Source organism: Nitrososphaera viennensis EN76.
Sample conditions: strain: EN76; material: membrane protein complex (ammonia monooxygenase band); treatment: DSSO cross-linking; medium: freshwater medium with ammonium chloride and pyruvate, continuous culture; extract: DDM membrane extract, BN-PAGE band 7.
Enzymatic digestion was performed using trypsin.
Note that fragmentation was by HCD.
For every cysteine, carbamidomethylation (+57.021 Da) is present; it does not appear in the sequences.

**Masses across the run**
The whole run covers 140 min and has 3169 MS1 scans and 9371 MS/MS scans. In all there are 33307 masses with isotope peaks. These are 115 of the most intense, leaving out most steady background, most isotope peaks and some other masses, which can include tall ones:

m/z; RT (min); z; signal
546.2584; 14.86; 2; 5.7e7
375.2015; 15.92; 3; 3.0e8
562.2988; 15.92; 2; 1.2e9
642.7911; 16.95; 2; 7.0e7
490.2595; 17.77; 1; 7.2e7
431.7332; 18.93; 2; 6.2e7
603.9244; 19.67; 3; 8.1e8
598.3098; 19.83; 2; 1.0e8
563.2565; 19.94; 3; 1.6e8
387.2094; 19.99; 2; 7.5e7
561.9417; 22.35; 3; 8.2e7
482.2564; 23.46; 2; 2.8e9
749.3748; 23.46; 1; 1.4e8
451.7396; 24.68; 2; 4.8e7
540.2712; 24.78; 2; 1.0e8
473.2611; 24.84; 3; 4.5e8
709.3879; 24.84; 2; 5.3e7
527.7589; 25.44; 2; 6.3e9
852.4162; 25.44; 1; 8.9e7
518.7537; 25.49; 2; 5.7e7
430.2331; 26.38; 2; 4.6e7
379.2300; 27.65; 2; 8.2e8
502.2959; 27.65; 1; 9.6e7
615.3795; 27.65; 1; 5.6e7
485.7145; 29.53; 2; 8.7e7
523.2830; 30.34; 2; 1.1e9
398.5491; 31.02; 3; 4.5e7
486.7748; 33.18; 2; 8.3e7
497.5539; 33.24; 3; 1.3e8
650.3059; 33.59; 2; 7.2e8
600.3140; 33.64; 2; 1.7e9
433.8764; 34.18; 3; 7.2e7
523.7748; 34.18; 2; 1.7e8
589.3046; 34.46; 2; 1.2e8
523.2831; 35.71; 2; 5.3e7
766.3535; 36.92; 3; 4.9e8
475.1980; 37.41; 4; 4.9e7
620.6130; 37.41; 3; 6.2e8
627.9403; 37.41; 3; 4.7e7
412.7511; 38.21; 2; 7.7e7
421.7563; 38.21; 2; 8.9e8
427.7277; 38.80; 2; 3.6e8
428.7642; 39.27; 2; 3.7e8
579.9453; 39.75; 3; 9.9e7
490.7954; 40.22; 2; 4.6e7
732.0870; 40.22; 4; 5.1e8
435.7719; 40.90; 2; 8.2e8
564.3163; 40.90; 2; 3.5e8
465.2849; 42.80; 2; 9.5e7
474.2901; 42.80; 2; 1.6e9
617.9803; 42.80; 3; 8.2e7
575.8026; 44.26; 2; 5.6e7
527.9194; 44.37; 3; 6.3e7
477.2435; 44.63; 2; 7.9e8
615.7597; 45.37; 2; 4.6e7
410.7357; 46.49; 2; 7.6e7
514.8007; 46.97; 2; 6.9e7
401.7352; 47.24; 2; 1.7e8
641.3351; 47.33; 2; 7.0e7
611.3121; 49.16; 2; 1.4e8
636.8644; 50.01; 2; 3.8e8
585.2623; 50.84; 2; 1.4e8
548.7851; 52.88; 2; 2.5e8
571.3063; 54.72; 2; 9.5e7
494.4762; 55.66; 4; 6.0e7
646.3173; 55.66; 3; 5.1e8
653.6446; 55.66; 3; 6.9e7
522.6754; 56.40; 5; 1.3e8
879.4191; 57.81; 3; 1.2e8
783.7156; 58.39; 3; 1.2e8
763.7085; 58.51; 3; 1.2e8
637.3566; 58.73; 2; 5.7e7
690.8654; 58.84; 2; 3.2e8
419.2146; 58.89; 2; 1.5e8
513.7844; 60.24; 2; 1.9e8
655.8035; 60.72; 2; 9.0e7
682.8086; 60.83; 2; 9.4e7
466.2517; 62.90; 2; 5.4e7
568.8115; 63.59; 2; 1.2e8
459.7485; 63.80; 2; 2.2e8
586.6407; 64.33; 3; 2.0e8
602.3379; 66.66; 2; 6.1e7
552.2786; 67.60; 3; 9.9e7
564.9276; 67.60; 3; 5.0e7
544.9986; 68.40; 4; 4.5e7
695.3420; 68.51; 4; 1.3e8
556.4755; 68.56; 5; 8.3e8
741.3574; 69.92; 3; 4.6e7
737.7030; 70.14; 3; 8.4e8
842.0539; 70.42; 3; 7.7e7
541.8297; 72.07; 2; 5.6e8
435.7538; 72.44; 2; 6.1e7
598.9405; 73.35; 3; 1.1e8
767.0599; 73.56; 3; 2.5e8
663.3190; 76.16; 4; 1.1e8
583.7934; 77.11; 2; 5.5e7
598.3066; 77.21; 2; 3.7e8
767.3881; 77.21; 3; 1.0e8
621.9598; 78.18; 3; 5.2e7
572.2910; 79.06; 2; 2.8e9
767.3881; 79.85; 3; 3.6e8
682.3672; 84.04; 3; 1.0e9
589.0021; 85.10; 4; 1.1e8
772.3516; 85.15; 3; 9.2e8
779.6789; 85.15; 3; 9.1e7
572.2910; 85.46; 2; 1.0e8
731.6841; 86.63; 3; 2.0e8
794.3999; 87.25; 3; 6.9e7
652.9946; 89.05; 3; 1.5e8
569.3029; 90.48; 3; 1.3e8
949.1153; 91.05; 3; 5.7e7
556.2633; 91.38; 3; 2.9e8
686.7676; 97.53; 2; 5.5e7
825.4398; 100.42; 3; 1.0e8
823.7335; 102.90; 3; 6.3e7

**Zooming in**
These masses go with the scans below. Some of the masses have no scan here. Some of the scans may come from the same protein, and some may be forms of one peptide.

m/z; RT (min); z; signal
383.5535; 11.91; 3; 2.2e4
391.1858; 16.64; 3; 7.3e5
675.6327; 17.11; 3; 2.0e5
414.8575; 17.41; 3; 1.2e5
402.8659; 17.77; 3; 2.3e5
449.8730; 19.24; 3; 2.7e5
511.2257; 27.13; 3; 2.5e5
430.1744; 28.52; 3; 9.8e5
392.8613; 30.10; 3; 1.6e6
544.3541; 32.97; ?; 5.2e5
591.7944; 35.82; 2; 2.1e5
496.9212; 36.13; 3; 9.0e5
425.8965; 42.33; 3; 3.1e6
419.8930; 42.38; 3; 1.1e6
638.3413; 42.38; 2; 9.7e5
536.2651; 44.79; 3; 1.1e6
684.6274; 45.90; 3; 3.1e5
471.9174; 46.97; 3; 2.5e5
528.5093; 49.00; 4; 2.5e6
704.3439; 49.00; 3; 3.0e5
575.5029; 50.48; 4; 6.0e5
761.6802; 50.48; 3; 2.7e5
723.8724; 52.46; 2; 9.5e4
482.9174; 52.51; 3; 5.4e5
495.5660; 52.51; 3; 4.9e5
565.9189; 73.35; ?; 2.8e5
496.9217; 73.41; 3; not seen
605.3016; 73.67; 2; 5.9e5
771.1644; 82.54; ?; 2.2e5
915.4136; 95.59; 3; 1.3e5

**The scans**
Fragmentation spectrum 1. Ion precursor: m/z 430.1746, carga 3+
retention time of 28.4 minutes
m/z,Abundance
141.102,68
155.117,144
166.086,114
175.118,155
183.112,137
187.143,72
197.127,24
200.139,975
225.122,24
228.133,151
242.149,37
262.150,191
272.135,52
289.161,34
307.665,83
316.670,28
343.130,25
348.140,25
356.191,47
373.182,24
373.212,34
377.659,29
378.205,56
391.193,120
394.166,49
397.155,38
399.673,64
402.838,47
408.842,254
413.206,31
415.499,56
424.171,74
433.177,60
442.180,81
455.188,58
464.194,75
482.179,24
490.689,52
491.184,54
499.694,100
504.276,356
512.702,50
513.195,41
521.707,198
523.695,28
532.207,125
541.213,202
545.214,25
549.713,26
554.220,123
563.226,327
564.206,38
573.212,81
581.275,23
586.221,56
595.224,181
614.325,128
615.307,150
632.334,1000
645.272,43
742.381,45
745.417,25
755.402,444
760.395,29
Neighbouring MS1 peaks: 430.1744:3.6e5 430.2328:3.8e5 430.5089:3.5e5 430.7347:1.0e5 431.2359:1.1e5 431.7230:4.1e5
Peptide: VM[Oxidation]DELAGTENR, carrying a calcium ion in place of two protons (+37.947 Da) at an undetermined site
Reliability: 0.40
Assigned peaks:
| m/z | ion |
|---|---|
| 563.226 | y10-CH4SO++ |
| 408.842 | p-CH4SO+++ |
| 521.707 | y9++ |
| 595.224 | y10++ |
| 175.118 | y1 |
| 183.112 | b2-CH4SO |
| 464.194 | y8++ |
| 424.171 | p-H2O+++ |
| 399.673 | y7++ |
| 455.188 | y8-H2O++ |
| 586.221 | y10-H2O++ |
| 491.184 | b4 |
| 272.135 | y2-NH3 |
| 512.702 | y9-H2O++ |
| 513.195 | y9-NH3++ |
| 397.155 | y10+++ |
| 289.161 | y2 |
| 343.130 | y6++ |
| 348.140 | y9+++ |

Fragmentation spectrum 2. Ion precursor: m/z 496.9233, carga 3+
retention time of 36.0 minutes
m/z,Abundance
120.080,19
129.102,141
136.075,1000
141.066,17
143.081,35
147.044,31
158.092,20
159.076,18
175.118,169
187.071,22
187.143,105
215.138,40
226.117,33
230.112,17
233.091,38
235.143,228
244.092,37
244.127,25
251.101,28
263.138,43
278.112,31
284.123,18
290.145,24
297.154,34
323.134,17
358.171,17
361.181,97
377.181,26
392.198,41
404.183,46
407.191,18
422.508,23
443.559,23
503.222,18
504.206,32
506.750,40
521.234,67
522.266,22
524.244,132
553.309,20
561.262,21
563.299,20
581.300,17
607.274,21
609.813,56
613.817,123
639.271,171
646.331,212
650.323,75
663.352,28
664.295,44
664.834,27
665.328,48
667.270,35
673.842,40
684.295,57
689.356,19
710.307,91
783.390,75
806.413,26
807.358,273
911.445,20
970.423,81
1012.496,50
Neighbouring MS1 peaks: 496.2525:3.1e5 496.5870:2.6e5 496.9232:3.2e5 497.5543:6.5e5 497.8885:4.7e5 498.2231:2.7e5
Peptide: YVTITQHPTCIR
Reliability: 0.99
Assigned peaks:
| m/z | ion |
|---|---|
| 136.075 | imm. Y |
| 235.143 | a2 |
| 646.331 | y5 |
| 175.118 | y1 |
| 613.817 | y10++ |
| 187.143 | int(TI-CO) |
| 783.390 | y6 |
| 1012.496 | y8 |
| 263.138 | b2 |
| 392.198 | y6++ |
| 215.138 | int(TI) |
| 506.750 | y8++ |
| 663.352 | y11++ |
| 158.092 | y1-NH3 |
| 911.445 | y7 |
| 230.112 | int(TQ) |
Probable second peptide in the scan: YNDKYPADYADR, 3+, precursor 497.55. Ions: b2 278.112, y2 290.145, y3 361.181, b4 521.234, y4 524.244, y5 639.271, b5 684.295, y6 710.307, y7 807.358, y8 970.423

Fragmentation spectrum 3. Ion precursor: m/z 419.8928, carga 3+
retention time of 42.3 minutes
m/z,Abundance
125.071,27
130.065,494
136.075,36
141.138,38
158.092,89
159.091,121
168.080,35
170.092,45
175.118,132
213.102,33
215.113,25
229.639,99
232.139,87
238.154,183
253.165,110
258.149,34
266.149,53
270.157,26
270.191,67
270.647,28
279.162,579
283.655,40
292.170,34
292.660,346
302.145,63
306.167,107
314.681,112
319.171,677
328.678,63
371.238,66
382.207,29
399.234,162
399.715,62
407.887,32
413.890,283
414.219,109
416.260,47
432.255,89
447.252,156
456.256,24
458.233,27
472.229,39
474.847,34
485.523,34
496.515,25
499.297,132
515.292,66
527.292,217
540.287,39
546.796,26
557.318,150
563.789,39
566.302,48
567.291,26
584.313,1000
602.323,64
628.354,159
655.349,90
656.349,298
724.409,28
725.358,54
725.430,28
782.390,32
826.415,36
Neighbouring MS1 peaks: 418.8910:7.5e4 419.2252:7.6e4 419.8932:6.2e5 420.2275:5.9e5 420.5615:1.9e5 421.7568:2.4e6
Peptide: LREWAST[Dehydrated]LSGR
Reliability: 0.85
Assigned peaks:
| m/z | ion |
|---|---|
| 584.313 | y6-H2O |
| 319.171 | y3 |
| 292.660 | y6-H2O++ |
| 656.349 | b5 |
| 413.890 | p-H2O+++ |
| 399.234 | b3 |
| 628.354 | a5 |
| 175.118 | y1 |
| 159.091 | imm. W |
| 253.165 | b2-NH3 |
| 414.219 | p-NH3+++ |
| 655.349 | y7-H2O |
| 158.092 | y1-NH3 |
| 432.255 | y4 |
| 232.139 | y2 |
| 270.191 | b2 |
| 371.238 | a3 |
| 515.292 | y5 |
| 602.323 | y6 |
| 328.678 | b5++ |
| 302.145 | y3-NH3 |
| 472.229 | int(REW) |
| 563.789 | y10-H2O++ |
| 826.415 | b7 |
| 258.149 | y5++ |
| 382.207 | b3-NH3 |
| 215.113 | y2-NH3 |

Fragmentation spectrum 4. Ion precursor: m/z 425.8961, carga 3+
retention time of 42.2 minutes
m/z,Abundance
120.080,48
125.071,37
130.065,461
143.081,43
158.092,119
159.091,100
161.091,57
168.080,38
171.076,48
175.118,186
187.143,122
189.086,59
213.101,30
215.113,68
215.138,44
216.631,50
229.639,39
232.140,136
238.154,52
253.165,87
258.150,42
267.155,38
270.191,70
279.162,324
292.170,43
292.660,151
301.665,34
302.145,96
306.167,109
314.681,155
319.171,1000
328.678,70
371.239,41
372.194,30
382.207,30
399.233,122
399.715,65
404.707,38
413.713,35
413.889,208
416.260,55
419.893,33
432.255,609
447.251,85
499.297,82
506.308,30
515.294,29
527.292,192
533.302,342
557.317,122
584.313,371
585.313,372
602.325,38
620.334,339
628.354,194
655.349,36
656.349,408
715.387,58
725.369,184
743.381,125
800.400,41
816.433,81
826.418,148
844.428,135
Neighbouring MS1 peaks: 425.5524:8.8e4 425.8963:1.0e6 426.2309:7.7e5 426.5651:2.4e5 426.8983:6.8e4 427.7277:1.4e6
Relative to scan 3, the neutral mass is about 18.01 Da heavier. Shared peaks include scan 3's b2, b3, b5, b5++, y1, y2, y3 and y4. Shifted by that mass, divided by the ion's charge: scan 3's b7 to 844.428, y5 to 533.302, y5++ to 267.155, y6 to 620.334.
Peptide: LREWASTLSGR
Reliability: 0.99
Assigned peaks:
| m/z | ion |
|---|---|
| 319.171 | y3 |
| 432.255 | y4 |
| 656.349 | b5 |
| 585.313 | b4 |
| 533.302 | y5 |
| 620.334 | y6 |
| 628.354 | a5 |
| 175.118 | y1 |
| 725.369 | b6-H2O |
| 826.418 | b7-H2O |
| 232.140 | y2 |
| 844.428 | b7 |
| 743.381 | b6 |
| 187.143 | int(TL-CO) |
| 399.233 | b3 |
| 557.317 | a4 |
| 158.092 | y1-NH3 |
| 159.091 | imm. W |
| 302.145 | y3-NH3 |
| 253.165 | b2-NH3 |
| 816.433 | a7 |
| 270.191 | b2 |
| 328.678 | b5++ |
| 215.113 | y2-NH3 |
| 189.086 | int(ST) |
| 715.387 | a6 |
| 161.091 | int(ST-CO) |
| 216.631 | y4++ |
| 171.076 | int(ST-H2O) |
| 215.138 | int(TL) |
| 258.150 | y5-H2O++ |
| 371.239 | a3 |
| 267.155 | y5++ |
| 602.325 | y6-H2O |
| 413.713 | b7-H2O++ |
| 301.665 | y6-H2O++ |
| 419.893 | p-H2O+++ |
| 372.194 | b6++ |
| 382.207 | b3-NH3 |
| 515.294 | y5-H2O |

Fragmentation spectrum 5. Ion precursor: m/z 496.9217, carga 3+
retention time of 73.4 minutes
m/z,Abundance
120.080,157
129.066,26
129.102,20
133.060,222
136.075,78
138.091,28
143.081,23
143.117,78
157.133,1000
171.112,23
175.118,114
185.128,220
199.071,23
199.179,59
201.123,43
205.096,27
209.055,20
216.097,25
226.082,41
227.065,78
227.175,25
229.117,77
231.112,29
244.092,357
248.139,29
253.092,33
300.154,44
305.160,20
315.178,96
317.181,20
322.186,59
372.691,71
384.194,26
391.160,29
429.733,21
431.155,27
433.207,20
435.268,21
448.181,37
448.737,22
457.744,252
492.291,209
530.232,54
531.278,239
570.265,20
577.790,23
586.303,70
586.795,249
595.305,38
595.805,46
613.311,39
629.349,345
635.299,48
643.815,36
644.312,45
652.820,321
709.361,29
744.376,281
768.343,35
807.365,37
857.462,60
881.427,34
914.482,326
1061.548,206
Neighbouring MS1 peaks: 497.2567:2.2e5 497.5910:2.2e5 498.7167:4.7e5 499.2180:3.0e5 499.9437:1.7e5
Peptide: ALDQFGIDHGLFR
Reliability: 0.99
Assigned peaks:
| m/z | ion |
|---|---|
| 157.133 | a2 |
| 244.092 | int(DQ) |
| 629.349 | y5 |
| 914.482 | y8 |
| 652.820 | y11++ |
| 744.376 | y6 |
| 457.744 | y8++ |
| 586.795 | y10-NH3++ |
| 531.278 | y9++ |
| 185.128 | b2 |
| 492.291 | y4 |
| 1061.548 | y9 |
| 120.080 | imm. F |
| 175.118 | y1 |
| 315.178 | y5++ |
| 143.117 | int(GI-CO) |
| 229.117 | int(LD) |
| 372.691 | y6++ |
| 586.303 | y10-H2O++ |
| 857.462 | y7 |
| 322.186 | y2 |
| 595.805 | y10++ 13C |
| 644.312 | y11-NH3++ |
| 300.154 | b3 |
| 201.123 | int(LD-CO) |
| 595.305 | y10++ |
| 448.181 | int(DQFG) |
| 643.815 | y11-H2O++ |
| 253.092 | int(DH) |
| 391.160 | int(DQF) |
| 709.361 | y12++ |
| 205.096 | int(FG) |
| 216.097 | int(DQ-CO) |
| 171.112 | int(GI) |
| 448.737 | y8-H2O++ |
| 435.268 | y3 |
| 433.207 | int(FGID) |
| 305.160 | y2-NH3 |

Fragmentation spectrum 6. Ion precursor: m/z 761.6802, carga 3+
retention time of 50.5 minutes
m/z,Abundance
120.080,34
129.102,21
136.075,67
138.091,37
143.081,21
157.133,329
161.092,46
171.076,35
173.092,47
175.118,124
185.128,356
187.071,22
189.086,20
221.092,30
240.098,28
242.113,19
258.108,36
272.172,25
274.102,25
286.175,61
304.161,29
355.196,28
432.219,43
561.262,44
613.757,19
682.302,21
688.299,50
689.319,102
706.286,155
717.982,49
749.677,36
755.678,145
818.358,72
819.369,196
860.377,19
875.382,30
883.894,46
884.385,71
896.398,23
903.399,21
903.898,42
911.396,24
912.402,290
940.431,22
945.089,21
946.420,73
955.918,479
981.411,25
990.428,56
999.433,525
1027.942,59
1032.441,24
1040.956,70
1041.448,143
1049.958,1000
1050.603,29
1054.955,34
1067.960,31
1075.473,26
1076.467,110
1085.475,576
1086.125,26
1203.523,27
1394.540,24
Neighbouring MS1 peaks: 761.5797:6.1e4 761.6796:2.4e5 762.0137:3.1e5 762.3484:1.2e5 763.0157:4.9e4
Peptide: IATSSGEILGEQEQEQEQER with a sodium ion in place of a proton (+21.982 Da); the site is not settled
Reliability: 0.90
Assigned peaks:
| m/z | ion |
|---|---|
| 1049.958 | y18++ |
| 1085.475 | y19++ |
| 999.433 | y17++ |
| 955.918 | y16++ |
| 185.128 | b2 |
| 157.133 | a2 |
| 912.402 | y15++ |
| 819.369 | y13++ |
| 706.286 | y11++ |
| 755.678 | p-H2O+++ |
| 1041.448 | y18-NH3++ |
| 175.118 | y1 |
| 1076.467 | y19-H2O++ |
| 689.319 | y5 |
| 946.420 | y7 |
| 818.358 | y6 |
| 1040.956 | y18-H2O++ |
| 286.175 | b3 |
| 990.428 | y17-H2O++ |
| 173.092 | int(AT) |
| 161.092 | int(TS-CO) |
| 883.894 | y14++ |
| 561.262 | y4 |
| 432.219 | y3 |
| 903.898 | y15-H2O++ 13C |
| 258.108 | int(QE) |
| 171.076 | int(TS-H2O) |
| 875.382 | y14-NH3++ |
| 304.161 | y2 |
| 355.196 | b4-H2O |
| 240.098 | int(QE-H2O) |
| 1203.523 | y9 |
| 274.102 | int(SGE) |
| 1394.540 | y11-NH3 |
| 187.071 | int(GE) |
| 903.399 | y15-H2O++ |
| 189.086 | int(TS) |

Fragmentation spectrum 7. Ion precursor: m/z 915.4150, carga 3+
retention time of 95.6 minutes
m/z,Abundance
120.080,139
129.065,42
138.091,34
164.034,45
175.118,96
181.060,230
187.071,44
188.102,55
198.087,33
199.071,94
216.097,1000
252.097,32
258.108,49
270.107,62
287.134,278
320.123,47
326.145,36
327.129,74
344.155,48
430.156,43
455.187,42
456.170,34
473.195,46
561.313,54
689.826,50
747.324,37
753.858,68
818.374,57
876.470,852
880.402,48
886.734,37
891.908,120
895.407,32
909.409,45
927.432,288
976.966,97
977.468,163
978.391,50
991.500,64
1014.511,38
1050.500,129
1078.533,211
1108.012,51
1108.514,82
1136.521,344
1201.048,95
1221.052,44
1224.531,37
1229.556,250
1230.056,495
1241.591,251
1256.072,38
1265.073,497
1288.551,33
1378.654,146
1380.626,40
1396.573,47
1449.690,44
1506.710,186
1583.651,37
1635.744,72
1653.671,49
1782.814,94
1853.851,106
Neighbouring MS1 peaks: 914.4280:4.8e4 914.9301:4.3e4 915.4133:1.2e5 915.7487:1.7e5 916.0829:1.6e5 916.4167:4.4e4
Peptide: SQAGEGDFVAFEGAHYSDPAFSWLR
Reliability: 0.99
Assigned peaks:
| m/z | ion |
|---|---|
| 216.097 | b2 |
| 876.470 | y7 |
| 1265.073 | y23++ |
| 1230.056 | y22++ 13C |
| 1136.521 | y20++ |
| 927.432 | y16++ |
| 287.134 | b3 |
| 1241.591 | y10 |
| 1229.556 | y22++ |
| 1078.533 | y9 |
| 1506.710 | y13 |
| 977.468 | y17++ 13C |
| 1378.654 | y11 |
| 120.080 | imm. F |
| 1050.500 | y18++ |
| 891.908 | y15++ |
| 1853.851 | y16 |
| 976.966 | y17++ |
| 175.118 | y1 |
| 1201.048 | y21++ |
| 1782.814 | y15 |
| 199.071 | b2-NH3 |
| 1108.514 | y19++ 13C |
| 327.129 | b4-NH3 |
| 1635.744 | y14 |
| 753.858 | y13++ |
| 991.500 | y8 |
| 270.107 | b3-NH3 |
| 818.374 | y14++ |
| 188.102 | a2 |
| 561.313 | y4 |
| 1108.012 | y19++ |
| 689.826 | y11++ |
| 258.108 | int(AGE) |
| 344.155 | b4 |
| 320.123 | int(GDF) |
| 473.195 | b5 |
| 909.409 | p-H2O+++ |
| 1221.052 | y22-NH3++ |
| 1449.690 | y12 |
| 187.071 | int(GE) |
| 129.065 | int(AG) |
| 455.187 | b5-H2O |
| 1256.072 | y23-H2O++ |
| 326.145 | b4-H2O |
| 456.170 | b5-NH3 |
| 198.087 | b2-H2O |

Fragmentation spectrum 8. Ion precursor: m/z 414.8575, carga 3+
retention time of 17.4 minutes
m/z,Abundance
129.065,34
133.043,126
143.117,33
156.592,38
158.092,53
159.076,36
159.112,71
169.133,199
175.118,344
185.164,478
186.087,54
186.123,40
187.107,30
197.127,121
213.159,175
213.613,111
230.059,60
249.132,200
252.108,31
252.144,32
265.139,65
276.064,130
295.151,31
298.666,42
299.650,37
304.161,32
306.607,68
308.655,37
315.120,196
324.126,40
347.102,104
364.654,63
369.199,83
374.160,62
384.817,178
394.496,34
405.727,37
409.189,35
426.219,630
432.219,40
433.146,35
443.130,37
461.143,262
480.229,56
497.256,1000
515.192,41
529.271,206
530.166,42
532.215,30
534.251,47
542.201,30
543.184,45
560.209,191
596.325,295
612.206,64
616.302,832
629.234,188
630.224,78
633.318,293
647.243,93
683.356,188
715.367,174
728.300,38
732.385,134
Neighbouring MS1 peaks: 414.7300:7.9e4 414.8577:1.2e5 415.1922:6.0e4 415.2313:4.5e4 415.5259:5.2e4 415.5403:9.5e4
Peptide: CDANVSVAGGHR
Reliability: 0.99
Assigned peaks:
| m/z | ion |
|---|---|
| 497.256 | y5 |
| 426.219 | y4 |
| 175.118 | y1 |
| 596.325 | y6 |
| 461.143 | b4 |
| 249.132 | y5++ |
| 560.209 | b5 |
| 629.234 | b6-H2O |
| 683.356 | y7 |
| 276.064 | b2 |
| 133.043 | a1 |
| 213.613 | y4++ |
| 347.102 | b3 |
| 647.243 | b6 |
| 369.199 | y3 |
| 159.112 | int(VS-CO) |
| 480.229 | y5-NH3 |
| 186.087 | int(AN) |
| 158.092 | y1-NH3 |
| 543.184 | b5-NH3 |
| 298.666 | y6++ |
| 156.592 | y2++ |
| 728.300 | b7-H2O |
| 443.130 | b4-H2O |
| 433.146 | a4 |
| 129.065 | int(AG) |
| 295.151 | y2-NH3 |
| 252.108 | int(GGH) |
| 187.107 | int(VS) |
| 532.215 | a5 |
| 542.201 | b5-H2O |

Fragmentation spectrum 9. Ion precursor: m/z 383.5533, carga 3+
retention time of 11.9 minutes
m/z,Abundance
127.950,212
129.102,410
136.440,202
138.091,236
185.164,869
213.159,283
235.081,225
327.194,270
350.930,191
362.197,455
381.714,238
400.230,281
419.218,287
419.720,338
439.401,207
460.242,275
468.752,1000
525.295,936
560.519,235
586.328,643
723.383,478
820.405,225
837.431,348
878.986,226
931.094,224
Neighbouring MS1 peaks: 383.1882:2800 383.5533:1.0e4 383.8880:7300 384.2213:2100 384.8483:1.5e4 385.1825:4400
Peptide: VLVNHGERPK
Reliability: 0.99
Assigned peaks:
| m/z | ion |
|---|---|
| 468.752 | y8++ |
| 525.295 | y9++ |
| 185.164 | a2 |
| 586.328 | y5 |
| 723.383 | y6 |
| 362.197 | y6++ |
| 129.102 | y1-H2O |
| 837.431 | y7 |
| 419.218 | y7++ |
| 213.159 | b2 |
| 460.242 | y8-NH3++ |
| 820.405 | y7-NH3 |

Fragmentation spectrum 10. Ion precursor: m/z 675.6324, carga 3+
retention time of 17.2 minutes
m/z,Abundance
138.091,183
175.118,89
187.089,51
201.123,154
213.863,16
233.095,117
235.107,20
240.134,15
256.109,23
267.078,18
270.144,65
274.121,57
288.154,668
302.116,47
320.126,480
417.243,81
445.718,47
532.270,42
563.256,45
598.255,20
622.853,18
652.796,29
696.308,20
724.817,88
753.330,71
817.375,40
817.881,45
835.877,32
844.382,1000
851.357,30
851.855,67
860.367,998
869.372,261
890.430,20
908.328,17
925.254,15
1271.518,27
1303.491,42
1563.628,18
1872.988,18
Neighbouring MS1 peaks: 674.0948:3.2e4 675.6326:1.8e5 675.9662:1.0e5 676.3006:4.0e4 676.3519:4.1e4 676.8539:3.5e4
Peptide: unidentified

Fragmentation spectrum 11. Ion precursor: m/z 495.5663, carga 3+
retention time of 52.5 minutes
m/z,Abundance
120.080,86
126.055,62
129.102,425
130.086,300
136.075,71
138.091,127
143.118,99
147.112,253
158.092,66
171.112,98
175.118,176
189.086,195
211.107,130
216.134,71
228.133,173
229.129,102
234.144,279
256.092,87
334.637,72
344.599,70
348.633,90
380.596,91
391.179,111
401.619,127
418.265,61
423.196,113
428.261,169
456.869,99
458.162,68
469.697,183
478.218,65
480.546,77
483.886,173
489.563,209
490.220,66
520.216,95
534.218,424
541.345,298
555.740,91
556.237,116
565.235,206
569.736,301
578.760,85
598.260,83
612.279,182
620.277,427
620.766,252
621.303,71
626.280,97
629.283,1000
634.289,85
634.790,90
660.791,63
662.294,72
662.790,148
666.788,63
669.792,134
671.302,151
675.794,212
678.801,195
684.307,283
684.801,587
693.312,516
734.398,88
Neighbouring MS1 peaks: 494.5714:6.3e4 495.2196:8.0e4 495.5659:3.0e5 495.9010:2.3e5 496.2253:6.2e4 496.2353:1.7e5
Peptide: VQTSNQIEEALSK with a calcium ion in place of two protons (+37.947 Da); the site is not settled
Reliability: 0.90
Assigned peaks:
| m/z | ion |
|---|---|
| 629.283 | y11++ |
| 684.801 | y12-NH3++ |
| 693.312 | y12++ |
| 620.277 | y11-H2O++ |
| 129.102 | y1-H2O |
| 130.086 | y1-NH3 |
| 684.307 | y12-H2O++ |
| 234.144 | y2 |
| 147.112 | y1 |
| 620.766 | y11-NH3++ |
| 489.563 | p-H2O+++ |
| 189.086 | int(TS) |
| 228.133 | b2 |
| 211.107 | b2-NH3 |
| 578.760 | y10++ |
| 216.134 | y2-H2O |
| 478.218 | y8++ |
| 418.265 | y4 |

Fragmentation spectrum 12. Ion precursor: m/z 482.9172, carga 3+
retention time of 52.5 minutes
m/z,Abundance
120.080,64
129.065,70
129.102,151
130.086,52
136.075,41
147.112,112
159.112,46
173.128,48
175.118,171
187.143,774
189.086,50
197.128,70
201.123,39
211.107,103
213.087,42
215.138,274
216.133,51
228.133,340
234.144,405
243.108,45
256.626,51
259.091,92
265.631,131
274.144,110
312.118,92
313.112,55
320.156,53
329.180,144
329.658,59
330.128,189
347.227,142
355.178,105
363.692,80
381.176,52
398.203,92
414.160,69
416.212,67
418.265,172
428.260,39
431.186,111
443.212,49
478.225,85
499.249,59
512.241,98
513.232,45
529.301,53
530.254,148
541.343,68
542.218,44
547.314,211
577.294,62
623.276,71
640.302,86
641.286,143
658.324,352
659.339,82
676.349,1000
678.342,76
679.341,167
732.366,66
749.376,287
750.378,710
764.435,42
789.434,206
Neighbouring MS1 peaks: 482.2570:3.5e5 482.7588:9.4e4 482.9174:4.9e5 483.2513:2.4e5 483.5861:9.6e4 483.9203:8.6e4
Compared with scan 11, the neutral mass is about 37.95 Da lighter. Recurring here: scan 11's b2, y1, y2 and y4.
Peptide: VQTSNQIEEALSK
Reliability: 0.99
Assigned peaks:
| m/z | ion |
|---|---|
| 676.349 | y6 |
| 234.144 | y2 |
| 228.133 | b2 |
| 789.434 | y7 |
| 330.128 | int(EEA) |
| 418.265 | y4 |
| 129.102 | y1-H2O |
| 530.254 | b5 |
| 329.180 | b3 |
| 641.286 | b6-NH3 |
| 347.227 | y3 |
| 147.112 | y1 |
| 431.186 | int(QTSN) |
| 211.107 | b2-NH3 |
| 512.241 | b5-H2O |
| 312.118 | int(EEA-H2O) |
| 398.203 | b4-H2O |
| 259.091 | int(EE) |
| 640.302 | b6-H2O |
| 416.212 | b4 |
| 529.301 | y5-H2O |
| 130.086 | y1-NH3 |
| 216.133 | y2-H2O |
| 189.086 | int(TS) |
| 443.212 | int(IEEA) |
| 243.108 | int(NQ) |
| 513.232 | b5-NH3 |
| 201.123 | y4-NH3++ |

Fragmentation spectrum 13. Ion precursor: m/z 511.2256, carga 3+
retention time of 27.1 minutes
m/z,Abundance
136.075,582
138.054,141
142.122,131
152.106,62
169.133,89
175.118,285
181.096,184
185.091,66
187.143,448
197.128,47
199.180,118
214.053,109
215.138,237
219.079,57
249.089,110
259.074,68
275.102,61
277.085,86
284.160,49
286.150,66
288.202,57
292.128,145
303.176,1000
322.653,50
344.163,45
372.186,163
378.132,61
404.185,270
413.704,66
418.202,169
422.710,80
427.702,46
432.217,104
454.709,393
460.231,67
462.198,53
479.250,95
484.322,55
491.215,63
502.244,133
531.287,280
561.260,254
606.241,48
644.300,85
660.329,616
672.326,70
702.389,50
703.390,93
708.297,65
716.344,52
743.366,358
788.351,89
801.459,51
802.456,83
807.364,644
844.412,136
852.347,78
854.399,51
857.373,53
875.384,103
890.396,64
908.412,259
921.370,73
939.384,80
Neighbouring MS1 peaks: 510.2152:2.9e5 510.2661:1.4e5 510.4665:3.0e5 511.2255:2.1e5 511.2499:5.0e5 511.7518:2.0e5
Peptide: YQSTLSGSM[Oxidation]EEQR
Reliability: 0.99
Assigned peaks:
| m/z | ion |
|---|---|
| 303.176 | y2 |
| 136.075 | imm. Y |
| 175.118 | y1 |
| 561.260 | y4 |
| 292.128 | b2 |
| 432.217 | y3 |
| 875.384 | y8-CH4SO |
| 788.351 | y7-CH4SO |
| 644.300 | y5-CH4SO |
| 939.384 | y8 |
| 852.347 | y7 |
| 921.370 | y8-H2O |
| 286.150 | y2-NH3 |
| 708.297 | y5 |
| 275.102 | b2-NH3 |
| 462.198 | b4-H2O |

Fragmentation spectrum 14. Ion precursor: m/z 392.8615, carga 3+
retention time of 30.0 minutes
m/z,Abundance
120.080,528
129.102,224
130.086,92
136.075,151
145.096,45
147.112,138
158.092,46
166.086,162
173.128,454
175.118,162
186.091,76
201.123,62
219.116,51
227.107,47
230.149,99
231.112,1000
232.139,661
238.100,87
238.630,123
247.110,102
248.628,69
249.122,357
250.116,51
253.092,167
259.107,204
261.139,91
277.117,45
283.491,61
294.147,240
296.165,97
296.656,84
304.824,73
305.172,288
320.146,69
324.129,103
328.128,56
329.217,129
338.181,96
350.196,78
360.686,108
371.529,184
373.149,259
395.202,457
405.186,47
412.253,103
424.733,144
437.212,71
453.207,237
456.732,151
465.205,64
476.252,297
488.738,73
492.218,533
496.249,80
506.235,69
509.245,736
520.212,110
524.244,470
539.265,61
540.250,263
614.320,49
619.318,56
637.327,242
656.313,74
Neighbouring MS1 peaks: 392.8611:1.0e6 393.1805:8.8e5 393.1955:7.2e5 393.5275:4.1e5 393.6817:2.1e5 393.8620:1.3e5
Peptide: SLHDALM[Oxidation]VM[Oxidation]K
Reliability: 0.99
Assigned peaks:
| m/z | ion |
|---|---|
| 524.244 | b5 |
| 173.128 | a2 |
| 476.252 | y4-CH4SO |
| 540.250 | y4 |
| 637.327 | b6 |
| 294.147 | y2 |
| 453.207 | b4 |
| 129.102 | y1-H2O |
| 371.529 | p-CH4SO+++ |
| 147.112 | y1 |
| 329.217 | y3-CH4SO |
| 324.129 | int(HDA) |
| 230.149 | y2-CH4SO |
| 338.181 | b3 |
| 130.086 | y1-NH3 |
| 496.249 | a5 |
| 437.212 | int(LHDA) |
| 506.235 | b5-H2O |
| 201.123 | b2 |
| 619.318 | b6-H2O |
| 227.107 | b4++ |
| 277.117 | y2-NH3 |

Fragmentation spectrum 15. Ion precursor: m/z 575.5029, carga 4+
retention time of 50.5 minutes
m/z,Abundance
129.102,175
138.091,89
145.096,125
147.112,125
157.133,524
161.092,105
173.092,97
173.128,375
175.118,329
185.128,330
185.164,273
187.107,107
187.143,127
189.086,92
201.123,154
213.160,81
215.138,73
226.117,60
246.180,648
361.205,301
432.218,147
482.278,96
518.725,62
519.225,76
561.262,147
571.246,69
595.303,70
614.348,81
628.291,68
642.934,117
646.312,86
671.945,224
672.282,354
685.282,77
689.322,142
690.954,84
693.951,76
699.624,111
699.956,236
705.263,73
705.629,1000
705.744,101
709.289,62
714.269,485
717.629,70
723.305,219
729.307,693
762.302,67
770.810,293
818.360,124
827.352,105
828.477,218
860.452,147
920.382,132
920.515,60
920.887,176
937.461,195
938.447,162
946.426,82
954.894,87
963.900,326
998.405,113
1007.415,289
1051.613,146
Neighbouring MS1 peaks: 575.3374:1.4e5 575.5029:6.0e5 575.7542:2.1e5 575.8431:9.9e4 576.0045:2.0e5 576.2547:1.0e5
Against scan 6, this peptide measures about 15.96 Da heavier. Recurring here: that scan's b2, y1, y3, y4, y5, y6 and y7. Moved by the same mass, divided by the ion's charge: scan 6's y11++ to 714.269, y13++ to 827.352, y15++ to 920.382, y16++ to 963.900, y17++ to 1007.415.
Peptide: IATSSGEILGEQEQEQEQER with a calcium ion in place of two protons (+37.947 Da) (unlocalised)
Reliability: 0.90
Assigned peaks:
| m/z | ion |
|---|---|
| 157.133 | a2 |
| 714.269 | y11++ |
| 185.128 | b2 |
| 175.118 | y1 |
| 963.900 | y16++ |
| 770.810 | y12++ |
| 1007.415 | y17++ |
| 920.887 | y15++ 13C |
| 432.218 | y3 |
| 561.262 | y4 |
| 689.322 | y5 |
| 920.382 | y15++ |
| 818.360 | y6 |
| 998.405 | y17-H2O++ |
| 827.352 | y13++ |
| 954.894 | y16-H2O++ |
| 946.426 | y7 |
| 705.263 | y11-H2O++ |
| 571.246 | p-NH3++++ |
| 628.291 | b7-H2O |
| 762.302 | y12-NH3++ |

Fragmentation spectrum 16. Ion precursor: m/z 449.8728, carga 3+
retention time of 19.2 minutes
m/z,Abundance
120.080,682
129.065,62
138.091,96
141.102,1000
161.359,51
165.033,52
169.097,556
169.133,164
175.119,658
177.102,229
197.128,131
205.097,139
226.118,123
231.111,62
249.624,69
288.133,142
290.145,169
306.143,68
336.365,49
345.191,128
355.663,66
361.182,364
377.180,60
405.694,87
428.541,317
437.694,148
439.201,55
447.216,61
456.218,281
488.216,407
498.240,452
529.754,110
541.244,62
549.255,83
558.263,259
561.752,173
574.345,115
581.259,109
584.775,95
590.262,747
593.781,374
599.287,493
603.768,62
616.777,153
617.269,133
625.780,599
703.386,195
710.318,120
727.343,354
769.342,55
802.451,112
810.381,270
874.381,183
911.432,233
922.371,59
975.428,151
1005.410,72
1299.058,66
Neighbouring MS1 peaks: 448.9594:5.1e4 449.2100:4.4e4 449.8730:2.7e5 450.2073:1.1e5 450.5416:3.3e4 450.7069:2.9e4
Peptide: PAGFTM[Oxidation]QTHADR
Reliability: 0.99
Assigned peaks:
| m/z | ion |
|---|---|
| 141.102 | a2 |
| 590.262 | y10++ |
| 120.080 | imm. F |
| 175.119 | y1 |
| 625.780 | y11++ |
| 169.097 | b2 |
| 599.287 | y5 |
| 498.240 | y4 |
| 488.216 | y8++ |
| 593.781 | y11-CH4SO++ |
| 361.182 | y3 |
| 727.343 | y6 |
| 428.541 | p-CH4SO+++ |
| 456.218 | b5-H2O |
| 810.381 | y7-CH4SO |
| 558.263 | y10-CH4SO++ |
| 911.432 | y8-CH4SO |
| 177.102 | int(GF-CO) |
| 874.381 | y7 |
| 561.752 | y9++ |
| 290.145 | y2 |
| 616.777 | y11-H2O++ |
| 975.428 | y8 |
| 437.694 | y7++ |
| 288.133 | int(GFT-H2O) |
| 205.097 | int(GF) |
| 617.269 | y11-NH3++ |
| 226.118 | b3 |
| 710.318 | y6-NH3 |
| 529.754 | y9-CH4SO++ |
| 581.259 | y10-H2O++ |
| 405.694 | y7-CH4SO++ |
| 249.624 | y4++ |
| 306.143 | int(GFT) |
| 355.663 | y6-NH3++ |
| 129.065 | int(AG) |
| 377.180 | int(AGFT) |

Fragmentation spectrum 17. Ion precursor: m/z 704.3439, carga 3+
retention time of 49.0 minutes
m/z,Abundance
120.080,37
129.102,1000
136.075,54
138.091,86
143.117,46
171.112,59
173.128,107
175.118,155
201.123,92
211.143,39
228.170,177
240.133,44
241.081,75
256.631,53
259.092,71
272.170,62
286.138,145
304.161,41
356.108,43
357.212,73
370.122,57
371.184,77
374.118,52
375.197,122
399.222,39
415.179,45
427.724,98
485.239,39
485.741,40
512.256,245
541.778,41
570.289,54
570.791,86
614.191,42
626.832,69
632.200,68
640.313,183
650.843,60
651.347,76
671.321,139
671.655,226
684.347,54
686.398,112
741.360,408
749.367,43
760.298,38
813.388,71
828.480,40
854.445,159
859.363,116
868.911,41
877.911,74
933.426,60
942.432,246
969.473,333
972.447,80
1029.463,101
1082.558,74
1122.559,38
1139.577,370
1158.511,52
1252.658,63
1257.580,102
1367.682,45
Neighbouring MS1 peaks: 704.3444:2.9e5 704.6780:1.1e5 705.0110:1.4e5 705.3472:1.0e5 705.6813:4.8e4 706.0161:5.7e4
Peptide: VKEEEEDIGLDITQHAER
Reliability: 0.98
Assigned peaks:
| m/z | ion |
|---|---|
| 741.360 | y6 |
| 1139.577 | y10 |
| 969.473 | y8 |
| 942.432 | y16++ |
| 512.256 | y4 |
| 671.655 | y17+++ 13C |
| 640.313 | y5 |
| 228.170 | b2 |
| 854.445 | y7 |
| 175.118 | y1 |
| 286.138 | int(DIG) |
| 671.321 | y17+++ |
| 375.197 | y3 |
| 859.363 | b7 |
| 1257.580 | b11 |
| 1029.463 | b9 |
| 427.724 | y7++ |
| 972.447 | b8 |
| 371.184 | y6++ |
| 241.081 | int(EE-H2O) |
| 877.911 | y15++ |
| 1082.558 | y9 |
| 357.212 | b3 |
| 259.092 | int(EE) |
| 813.388 | y14++ |
| 626.832 | y11++ |
| 1252.658 | y11 |
| 933.426 | y16-H2O++ |
| 171.112 | int(IG) |
| 684.347 | y12++ |
| 570.289 | y10++ |
| 256.631 | y4++ |
| 374.118 | int(EED) |
| 143.117 | int(IG-CO) |
| 1367.682 | y12 |
| 415.179 | int(EDIG) |
| 356.108 | int(EED-H2O) |
| 541.778 | y9++ |
| 304.161 | y2 |
| 868.911 | b15++ |
| 485.741 | y8++ 13C |
| 485.239 | y8++ |
| 399.222 | int(DIGL) |
| 211.143 | b2-NH3 |
| 1122.559 | y10-NH3 |

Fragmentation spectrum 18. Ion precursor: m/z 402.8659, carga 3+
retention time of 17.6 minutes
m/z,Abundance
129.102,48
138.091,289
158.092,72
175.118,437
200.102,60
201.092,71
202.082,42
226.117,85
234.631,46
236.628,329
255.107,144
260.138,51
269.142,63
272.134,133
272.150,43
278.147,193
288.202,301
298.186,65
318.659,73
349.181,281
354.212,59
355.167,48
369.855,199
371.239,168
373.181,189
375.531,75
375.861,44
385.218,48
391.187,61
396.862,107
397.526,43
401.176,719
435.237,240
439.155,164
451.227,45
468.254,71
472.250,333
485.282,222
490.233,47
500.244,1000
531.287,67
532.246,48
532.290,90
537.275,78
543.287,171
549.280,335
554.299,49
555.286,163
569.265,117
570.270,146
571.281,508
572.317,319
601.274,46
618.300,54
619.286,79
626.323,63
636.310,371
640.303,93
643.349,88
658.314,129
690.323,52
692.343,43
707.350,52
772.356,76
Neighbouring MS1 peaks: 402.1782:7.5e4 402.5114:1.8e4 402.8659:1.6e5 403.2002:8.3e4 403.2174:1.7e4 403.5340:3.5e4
Peptide: DREVASNM[Oxidation]IR
Reliability: 0.99
Assigned peaks:
| m/z | ion |
|---|---|
| 500.244 | b4 |
| 401.176 | b3 |
| 571.281 | b5 |
| 175.118 | y1 |
| 636.310 | y5 |
| 549.280 | y4 |
| 472.250 | a4 |
| 572.317 | y5-CH4SO |
| 288.202 | y2 |
| 435.237 | y3 |
| 485.282 | y4-CH4SO |
| 373.181 | a3 |
| 543.287 | a5 |
| 371.239 | y3-CH4SO |
| 255.107 | b2-NH3 |
| 272.134 | b2 |
| 658.314 | b6 |
| 396.862 | p-H2O+++ |
| 640.303 | b6-H2O |
| 643.349 | y6-CH4SO |
| 619.286 | y5-NH3 |
| 537.275 | y9-H2O++ |
| 772.356 | b7 |
| 318.659 | y5++ |
| 158.092 | y1-NH3 |
| 201.092 | b3++ |
| 618.300 | y5-H2O |
| 707.350 | y6 |
| 690.323 | y6-NH3 |
| 385.218 | int(REV) |
| 202.082 | int(SN) |

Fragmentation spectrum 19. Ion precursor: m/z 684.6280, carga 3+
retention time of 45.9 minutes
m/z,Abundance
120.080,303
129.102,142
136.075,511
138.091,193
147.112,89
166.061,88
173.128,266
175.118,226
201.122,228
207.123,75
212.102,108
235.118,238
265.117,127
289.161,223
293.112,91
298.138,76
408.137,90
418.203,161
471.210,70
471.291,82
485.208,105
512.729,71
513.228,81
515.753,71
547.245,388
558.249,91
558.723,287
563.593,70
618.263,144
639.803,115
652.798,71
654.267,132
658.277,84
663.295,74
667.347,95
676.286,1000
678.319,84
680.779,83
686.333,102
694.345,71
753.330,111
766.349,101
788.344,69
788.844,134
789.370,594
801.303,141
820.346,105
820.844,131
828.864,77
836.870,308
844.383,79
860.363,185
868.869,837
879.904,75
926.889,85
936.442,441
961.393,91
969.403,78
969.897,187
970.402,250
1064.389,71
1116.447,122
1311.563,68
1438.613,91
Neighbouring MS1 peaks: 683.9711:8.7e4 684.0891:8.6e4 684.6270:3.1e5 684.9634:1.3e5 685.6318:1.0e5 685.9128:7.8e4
Peptide: ISDPHQM[Dioxidation]QM[Oxidation]FLEEENR
Reliability: 0.90
Assigned peaks:
| m/z | ion |
|---|---|
| 676.286 | y5 |
| 868.869 | y13++ |
| 789.370 | y6 |
| 936.442 | y7 |
| 547.245 | y4 |
| 836.870 | y13-CH4SO++ |
| 120.080 | imm. F |
| 558.723 | b9++ |
| 173.128 | a2 |
| 970.402 | y15++ 13C |
| 235.118 | int(PH) |
| 201.122 | b2 |
| 175.118 | y1 |
| 289.161 | y2 |
| 969.897 | y15++ |
| 860.363 | y13-NH3++ |
| 418.203 | y3 |
| 801.303 | int(PHQM[Dioxidation]QM[Oxidation]) |
| 654.267 | int(PHQM[Dioxidation]Q) |
| 820.844 | y12++ 13C |
| 265.117 | y4-H2O++ |
| 1116.447 | b9 |
| 820.346 | y12++ |
| 485.208 | b8++ |
| 961.393 | y15-NH3++ |
| 1438.613 | y11-CH4SO |
| 678.319 | b6 |
| 658.277 | y5-H2O |
| 969.403 | b8 |
| 298.138 | b3-H2O |
| 207.123 | int(PH-CO) |
| 663.295 | p-CH4SO+++ |
| 788.344 | y12-CH4SO++ |

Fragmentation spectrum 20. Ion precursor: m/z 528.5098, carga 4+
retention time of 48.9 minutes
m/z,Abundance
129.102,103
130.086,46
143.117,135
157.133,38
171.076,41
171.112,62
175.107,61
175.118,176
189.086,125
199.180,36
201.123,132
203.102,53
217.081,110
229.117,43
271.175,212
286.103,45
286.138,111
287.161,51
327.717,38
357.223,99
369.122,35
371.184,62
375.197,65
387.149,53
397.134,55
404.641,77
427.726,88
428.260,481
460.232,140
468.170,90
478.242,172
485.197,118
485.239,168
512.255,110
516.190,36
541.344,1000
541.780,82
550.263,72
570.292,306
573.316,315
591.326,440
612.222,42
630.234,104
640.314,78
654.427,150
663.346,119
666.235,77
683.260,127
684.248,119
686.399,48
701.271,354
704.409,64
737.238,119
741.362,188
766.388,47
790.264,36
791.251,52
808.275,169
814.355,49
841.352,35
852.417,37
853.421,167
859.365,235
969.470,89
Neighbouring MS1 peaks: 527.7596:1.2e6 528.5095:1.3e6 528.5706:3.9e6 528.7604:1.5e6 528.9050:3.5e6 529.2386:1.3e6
The same neutral mass as scan 17, in a different charge state and at about the same time. Recurring here: that scan's y5, y6, y6++, y7++, y8, y8++, y9++ and y10++.
Peptide: VKEEEEDIGLDITQHAER
Reliability: 0.99
Assigned peaks:
| m/z | ion |
|---|---|
| 570.292 | y10++ |
| 859.365 | b7 |
| 741.362 | y6 |
| 175.118 | y1 |
| 485.239 | y8++ |
| 286.138 | int(DIG) |
| 512.255 | y4 |
| 969.470 | y8 |
| 427.726 | y7++ |
| 541.780 | y9++ |
| 640.314 | y5 |
| 375.197 | y3 |
| 371.184 | y6++ |
| 841.352 | b7-H2O |

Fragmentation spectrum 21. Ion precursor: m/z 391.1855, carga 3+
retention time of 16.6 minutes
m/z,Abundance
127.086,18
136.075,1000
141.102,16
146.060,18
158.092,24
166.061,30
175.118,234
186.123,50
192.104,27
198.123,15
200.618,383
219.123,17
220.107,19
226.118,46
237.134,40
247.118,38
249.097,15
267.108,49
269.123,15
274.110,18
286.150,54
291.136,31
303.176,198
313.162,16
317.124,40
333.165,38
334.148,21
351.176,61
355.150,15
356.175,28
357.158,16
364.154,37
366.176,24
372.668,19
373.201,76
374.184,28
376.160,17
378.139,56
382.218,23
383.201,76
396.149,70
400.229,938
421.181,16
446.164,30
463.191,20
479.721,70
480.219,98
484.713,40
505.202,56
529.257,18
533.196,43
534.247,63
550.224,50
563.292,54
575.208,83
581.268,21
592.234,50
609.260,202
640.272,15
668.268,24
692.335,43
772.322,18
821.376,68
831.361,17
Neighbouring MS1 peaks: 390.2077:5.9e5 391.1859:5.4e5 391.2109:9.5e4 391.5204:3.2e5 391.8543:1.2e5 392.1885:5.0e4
Peptide: NVHEEYPQR
Reliability: 0.99
Assigned peaks:
| m/z | ion |
|---|---|
| 136.075 | imm. Y |
| 400.229 | y3 |
| 200.618 | y3++ |
| 175.118 | y1 |
| 609.260 | b5 |
| 303.176 | y2 |
| 480.219 | b4 |
| 383.201 | y3-NH3 |
| 396.149 | int(HEE) |
| 479.721 | y7++ |
| 821.376 | y6 |
| 351.176 | b3 |
| 378.139 | int(HEE-H2O) |
| 286.150 | y2-NH3 |
| 563.292 | y4 |
| 592.234 | b5-NH3 |
| 186.123 | a2 |
| 267.108 | int(HE) |
| 226.118 | int(PQ) |
| 692.335 | y5 |
| 237.134 | int(VH) |
| 333.165 | b3-H2O |
| 192.104 | y3-NH3++ |
| 366.176 | int(VHE) |
| 158.092 | y1-NH3 |
| 382.218 | y3-H2O |
| 334.148 | b3-NH3 |
| 581.268 | a5 |
| 463.191 | b4-NH3 |
| 529.257 | y8++ |
| 772.322 | b6 |
| 198.123 | int(PQ-CO) |
| 249.097 | int(HE-H2O) |

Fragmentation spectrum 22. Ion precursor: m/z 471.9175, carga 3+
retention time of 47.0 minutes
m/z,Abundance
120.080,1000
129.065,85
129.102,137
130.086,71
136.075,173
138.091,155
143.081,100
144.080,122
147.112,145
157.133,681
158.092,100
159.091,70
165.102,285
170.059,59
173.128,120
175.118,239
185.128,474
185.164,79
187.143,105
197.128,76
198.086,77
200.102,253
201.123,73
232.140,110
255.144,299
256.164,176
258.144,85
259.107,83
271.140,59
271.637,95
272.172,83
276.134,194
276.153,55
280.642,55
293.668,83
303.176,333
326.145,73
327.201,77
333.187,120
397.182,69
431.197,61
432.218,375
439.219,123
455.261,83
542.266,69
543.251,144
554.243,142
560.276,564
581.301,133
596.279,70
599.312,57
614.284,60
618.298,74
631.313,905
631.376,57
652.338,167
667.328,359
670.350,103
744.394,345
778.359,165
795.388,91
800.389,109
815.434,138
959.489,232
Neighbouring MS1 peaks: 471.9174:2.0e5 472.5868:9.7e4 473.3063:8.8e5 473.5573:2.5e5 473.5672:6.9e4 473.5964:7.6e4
Peptide: ALAAGAGSALAQEAGR
Reliability: 0.99
Assigned peaks:
| m/z | ion |
|---|---|
| 631.313 | y6 |
| 157.133 | a2 |
| 560.276 | y5 |
| 185.128 | b2 |
| 432.218 | y4 |
| 744.394 | y7 |
| 303.176 | y3 |
| 200.102 | int(AQ) |
| 175.118 | y1 |
| 959.489 | y10 |
| 256.164 | b3 |
| 652.338 | b9-H2O |
| 543.251 | y5-NH3 |
| 815.434 | y8 |
| 581.301 | b8-H2O |
| 232.140 | y2 |
| 670.350 | b9 |
| 158.092 | y1-NH3 |
| 143.081 | int(AA) |
| 271.637 | y5-H2O++ |
| 129.065 | int(AG) |
| 455.261 | b6 |
| 327.201 | b4 |
| 542.266 | y5-H2O |
| 614.284 | y6-NH3 |
| 271.140 | int(AAGA) |
| 599.312 | b8 |
| 280.642 | y5++ |

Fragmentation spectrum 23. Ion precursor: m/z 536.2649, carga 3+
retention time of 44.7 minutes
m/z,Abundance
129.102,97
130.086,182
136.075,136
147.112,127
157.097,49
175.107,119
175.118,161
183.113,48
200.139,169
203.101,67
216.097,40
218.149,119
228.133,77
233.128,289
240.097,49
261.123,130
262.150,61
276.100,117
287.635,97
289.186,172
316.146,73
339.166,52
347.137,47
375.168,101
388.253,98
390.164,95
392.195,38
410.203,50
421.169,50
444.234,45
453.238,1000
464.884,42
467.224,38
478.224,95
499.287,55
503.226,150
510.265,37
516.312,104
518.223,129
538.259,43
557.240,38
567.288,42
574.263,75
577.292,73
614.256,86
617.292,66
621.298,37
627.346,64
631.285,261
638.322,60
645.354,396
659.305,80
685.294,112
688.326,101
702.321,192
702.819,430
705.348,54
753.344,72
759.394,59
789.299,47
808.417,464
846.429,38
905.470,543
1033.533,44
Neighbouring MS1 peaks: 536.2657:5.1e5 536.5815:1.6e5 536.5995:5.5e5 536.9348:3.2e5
Peptide: NLM[Oxidation]QAGAPYEQVAAK
Reliability: 0.99
Assigned peaks:
| m/z | ion |
|---|---|
| 453.238 | y8++ |
| 905.470 | y8 |
| 808.417 | y7 |
| 645.354 | y6 |
| 233.128 | int(PY-CO) |
| 631.285 | b6 |
| 702.321 | b7 |
| 130.086 | y1-NH3 |
| 289.186 | y3 |
| 200.139 | a2 |
| 503.226 | b4 |
| 136.075 | imm. Y |
| 261.123 | int(PY) |
| 518.223 | int(PYEQ) |
| 147.112 | y1 |
| 218.149 | y2 |
| 276.100 | int(M[Oxidation]Q) |
| 685.294 | b7-NH3 |
| 516.312 | y5 |
| 375.168 | b3 |
| 688.326 | int(PYEQVA) |
| 388.253 | y4 |
| 129.102 | y1-H2O |
| 390.164 | int(PYE) |
| 614.256 | b6-NH3 |
| 228.133 | b2 |
| 574.263 | b5 |
| 617.292 | int(PYEQV) |
| 627.346 | y6-H2O |
| 638.322 | b7-CH4SO |
| 499.287 | y5-NH3 |
| 421.169 | int(YEQ) |
| 347.137 | int(M[Oxidation]QA) |
| 444.234 | y8-H2O++ |
| 1033.533 | y10 |
| 567.288 | b6-CH4SO |
| 557.240 | b5-NH3 |
| 510.265 | b5-CH4SO |

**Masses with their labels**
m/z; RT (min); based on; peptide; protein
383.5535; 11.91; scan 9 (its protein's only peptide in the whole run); VLVNHGERPK; fttA (rests on one peptide)
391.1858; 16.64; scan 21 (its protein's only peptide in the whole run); NVHEEYPQR; pheT (rests on one peptide)
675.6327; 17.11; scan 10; unknown; -
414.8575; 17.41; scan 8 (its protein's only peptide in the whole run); CDANVSVAGGHR; gatB (rests on one peptide)
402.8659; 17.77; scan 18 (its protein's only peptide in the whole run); DREVASNM[Oxidation]IR; cofD (rests on one peptide)
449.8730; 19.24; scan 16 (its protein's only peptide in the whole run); PAGFTM[Oxidation]QTHADR; 4Fe-4S ferredoxin iron-sulfur binding domain protein (A0A060HBR3) (rests on one peptide)
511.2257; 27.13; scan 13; YQSTLSGSM[Oxidation]EEQR; Putative iron/lead transporter (A0A060HJ83)
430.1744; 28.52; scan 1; VM[Oxidation]DELAGTENR + a calcium ion in place of two protons (+37.947 Da) (site open) (only a guess); LemA family protein (A0A060HLB9), if the peptide is right
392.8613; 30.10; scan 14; SLHDALM[Oxidation]VM[Oxidation]K; ths5
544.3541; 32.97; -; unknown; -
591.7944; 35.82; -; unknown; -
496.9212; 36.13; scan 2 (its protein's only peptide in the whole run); YVTITQHPTCIR; Hydantoinase/oxoprolinase (A0A060HPX4) (rests on one peptide)
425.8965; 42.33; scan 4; LREWASTLSGR; thsA
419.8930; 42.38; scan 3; LREWAST[Dehydrated]LSGR; thsA
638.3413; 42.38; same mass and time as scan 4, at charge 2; LREWASTLSGR; thsA
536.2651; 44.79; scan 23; NLM[Oxidation]QAGAPYEQVAAK; Putative iron/lead transporter (A0A060HJ83)
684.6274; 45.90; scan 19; ISDPHQM[Dioxidation]QM[Oxidation]FLEEENR; ths5
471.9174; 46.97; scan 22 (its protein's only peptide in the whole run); ALAAGAGSALAQEAGR; Putative Mn2+-dependent serine/threonine protein kinase (A0A060HP79) (rests on one peptide)
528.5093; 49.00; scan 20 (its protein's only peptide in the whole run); VKEEEEDIGLDITQHAER; amt3 (rests on one peptide)
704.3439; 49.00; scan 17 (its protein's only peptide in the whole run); VKEEEEDIGLDITQHAER; amt3 (rests on one peptide)
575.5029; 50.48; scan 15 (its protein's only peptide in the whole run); IATSSGEILGEQEQEQEQER with a calcium ion in place of two protons (+37.947 Da); the site is not settled; Uncharacterized protein (A0A060HSG7) (rests on one peptide)
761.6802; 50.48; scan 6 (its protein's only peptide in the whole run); IATSSGEILGEQEQEQEQER, carrying a sodium ion in place of a proton (+21.982 Da) at an undetermined site; Uncharacterized protein (A0A060HSG7) (rests on one peptide)
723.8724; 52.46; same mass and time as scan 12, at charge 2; VQTSNQIEEALSK; LemA family protein (A0A060HLB9)
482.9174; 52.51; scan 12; VQTSNQIEEALSK; LemA family protein (A0A060HLB9)
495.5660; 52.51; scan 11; VQTSNQIEEALSK and a calcium ion in place of two protons (+37.947 Da), position not fixed by the fragments; LemA family protein (A0A060HLB9)
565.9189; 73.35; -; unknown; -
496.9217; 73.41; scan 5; ALDQFGIDHGLFR; ubiX
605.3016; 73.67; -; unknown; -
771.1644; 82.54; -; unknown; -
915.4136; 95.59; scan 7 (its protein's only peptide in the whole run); SQAGEGDFVAFEGAHYSDPAFSWLR; Putative quinoprotein glucose/ sorbosone dehydrogenase (A0A060HHD1) (rests on one peptide)

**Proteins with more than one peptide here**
- Scans 13 and 23: 2 peptides of Putative iron/lead transporter (NVIE_013460, A0A060HJ83). These scans cover residues 176-188 and 447-461 of its 787 residues.
- Scans 14 and 19: 2 peptides of Archaeal thermosome (ths5, A0A060HJE7). These scans cover residues 264-279 and 395-404 of its 557 residues.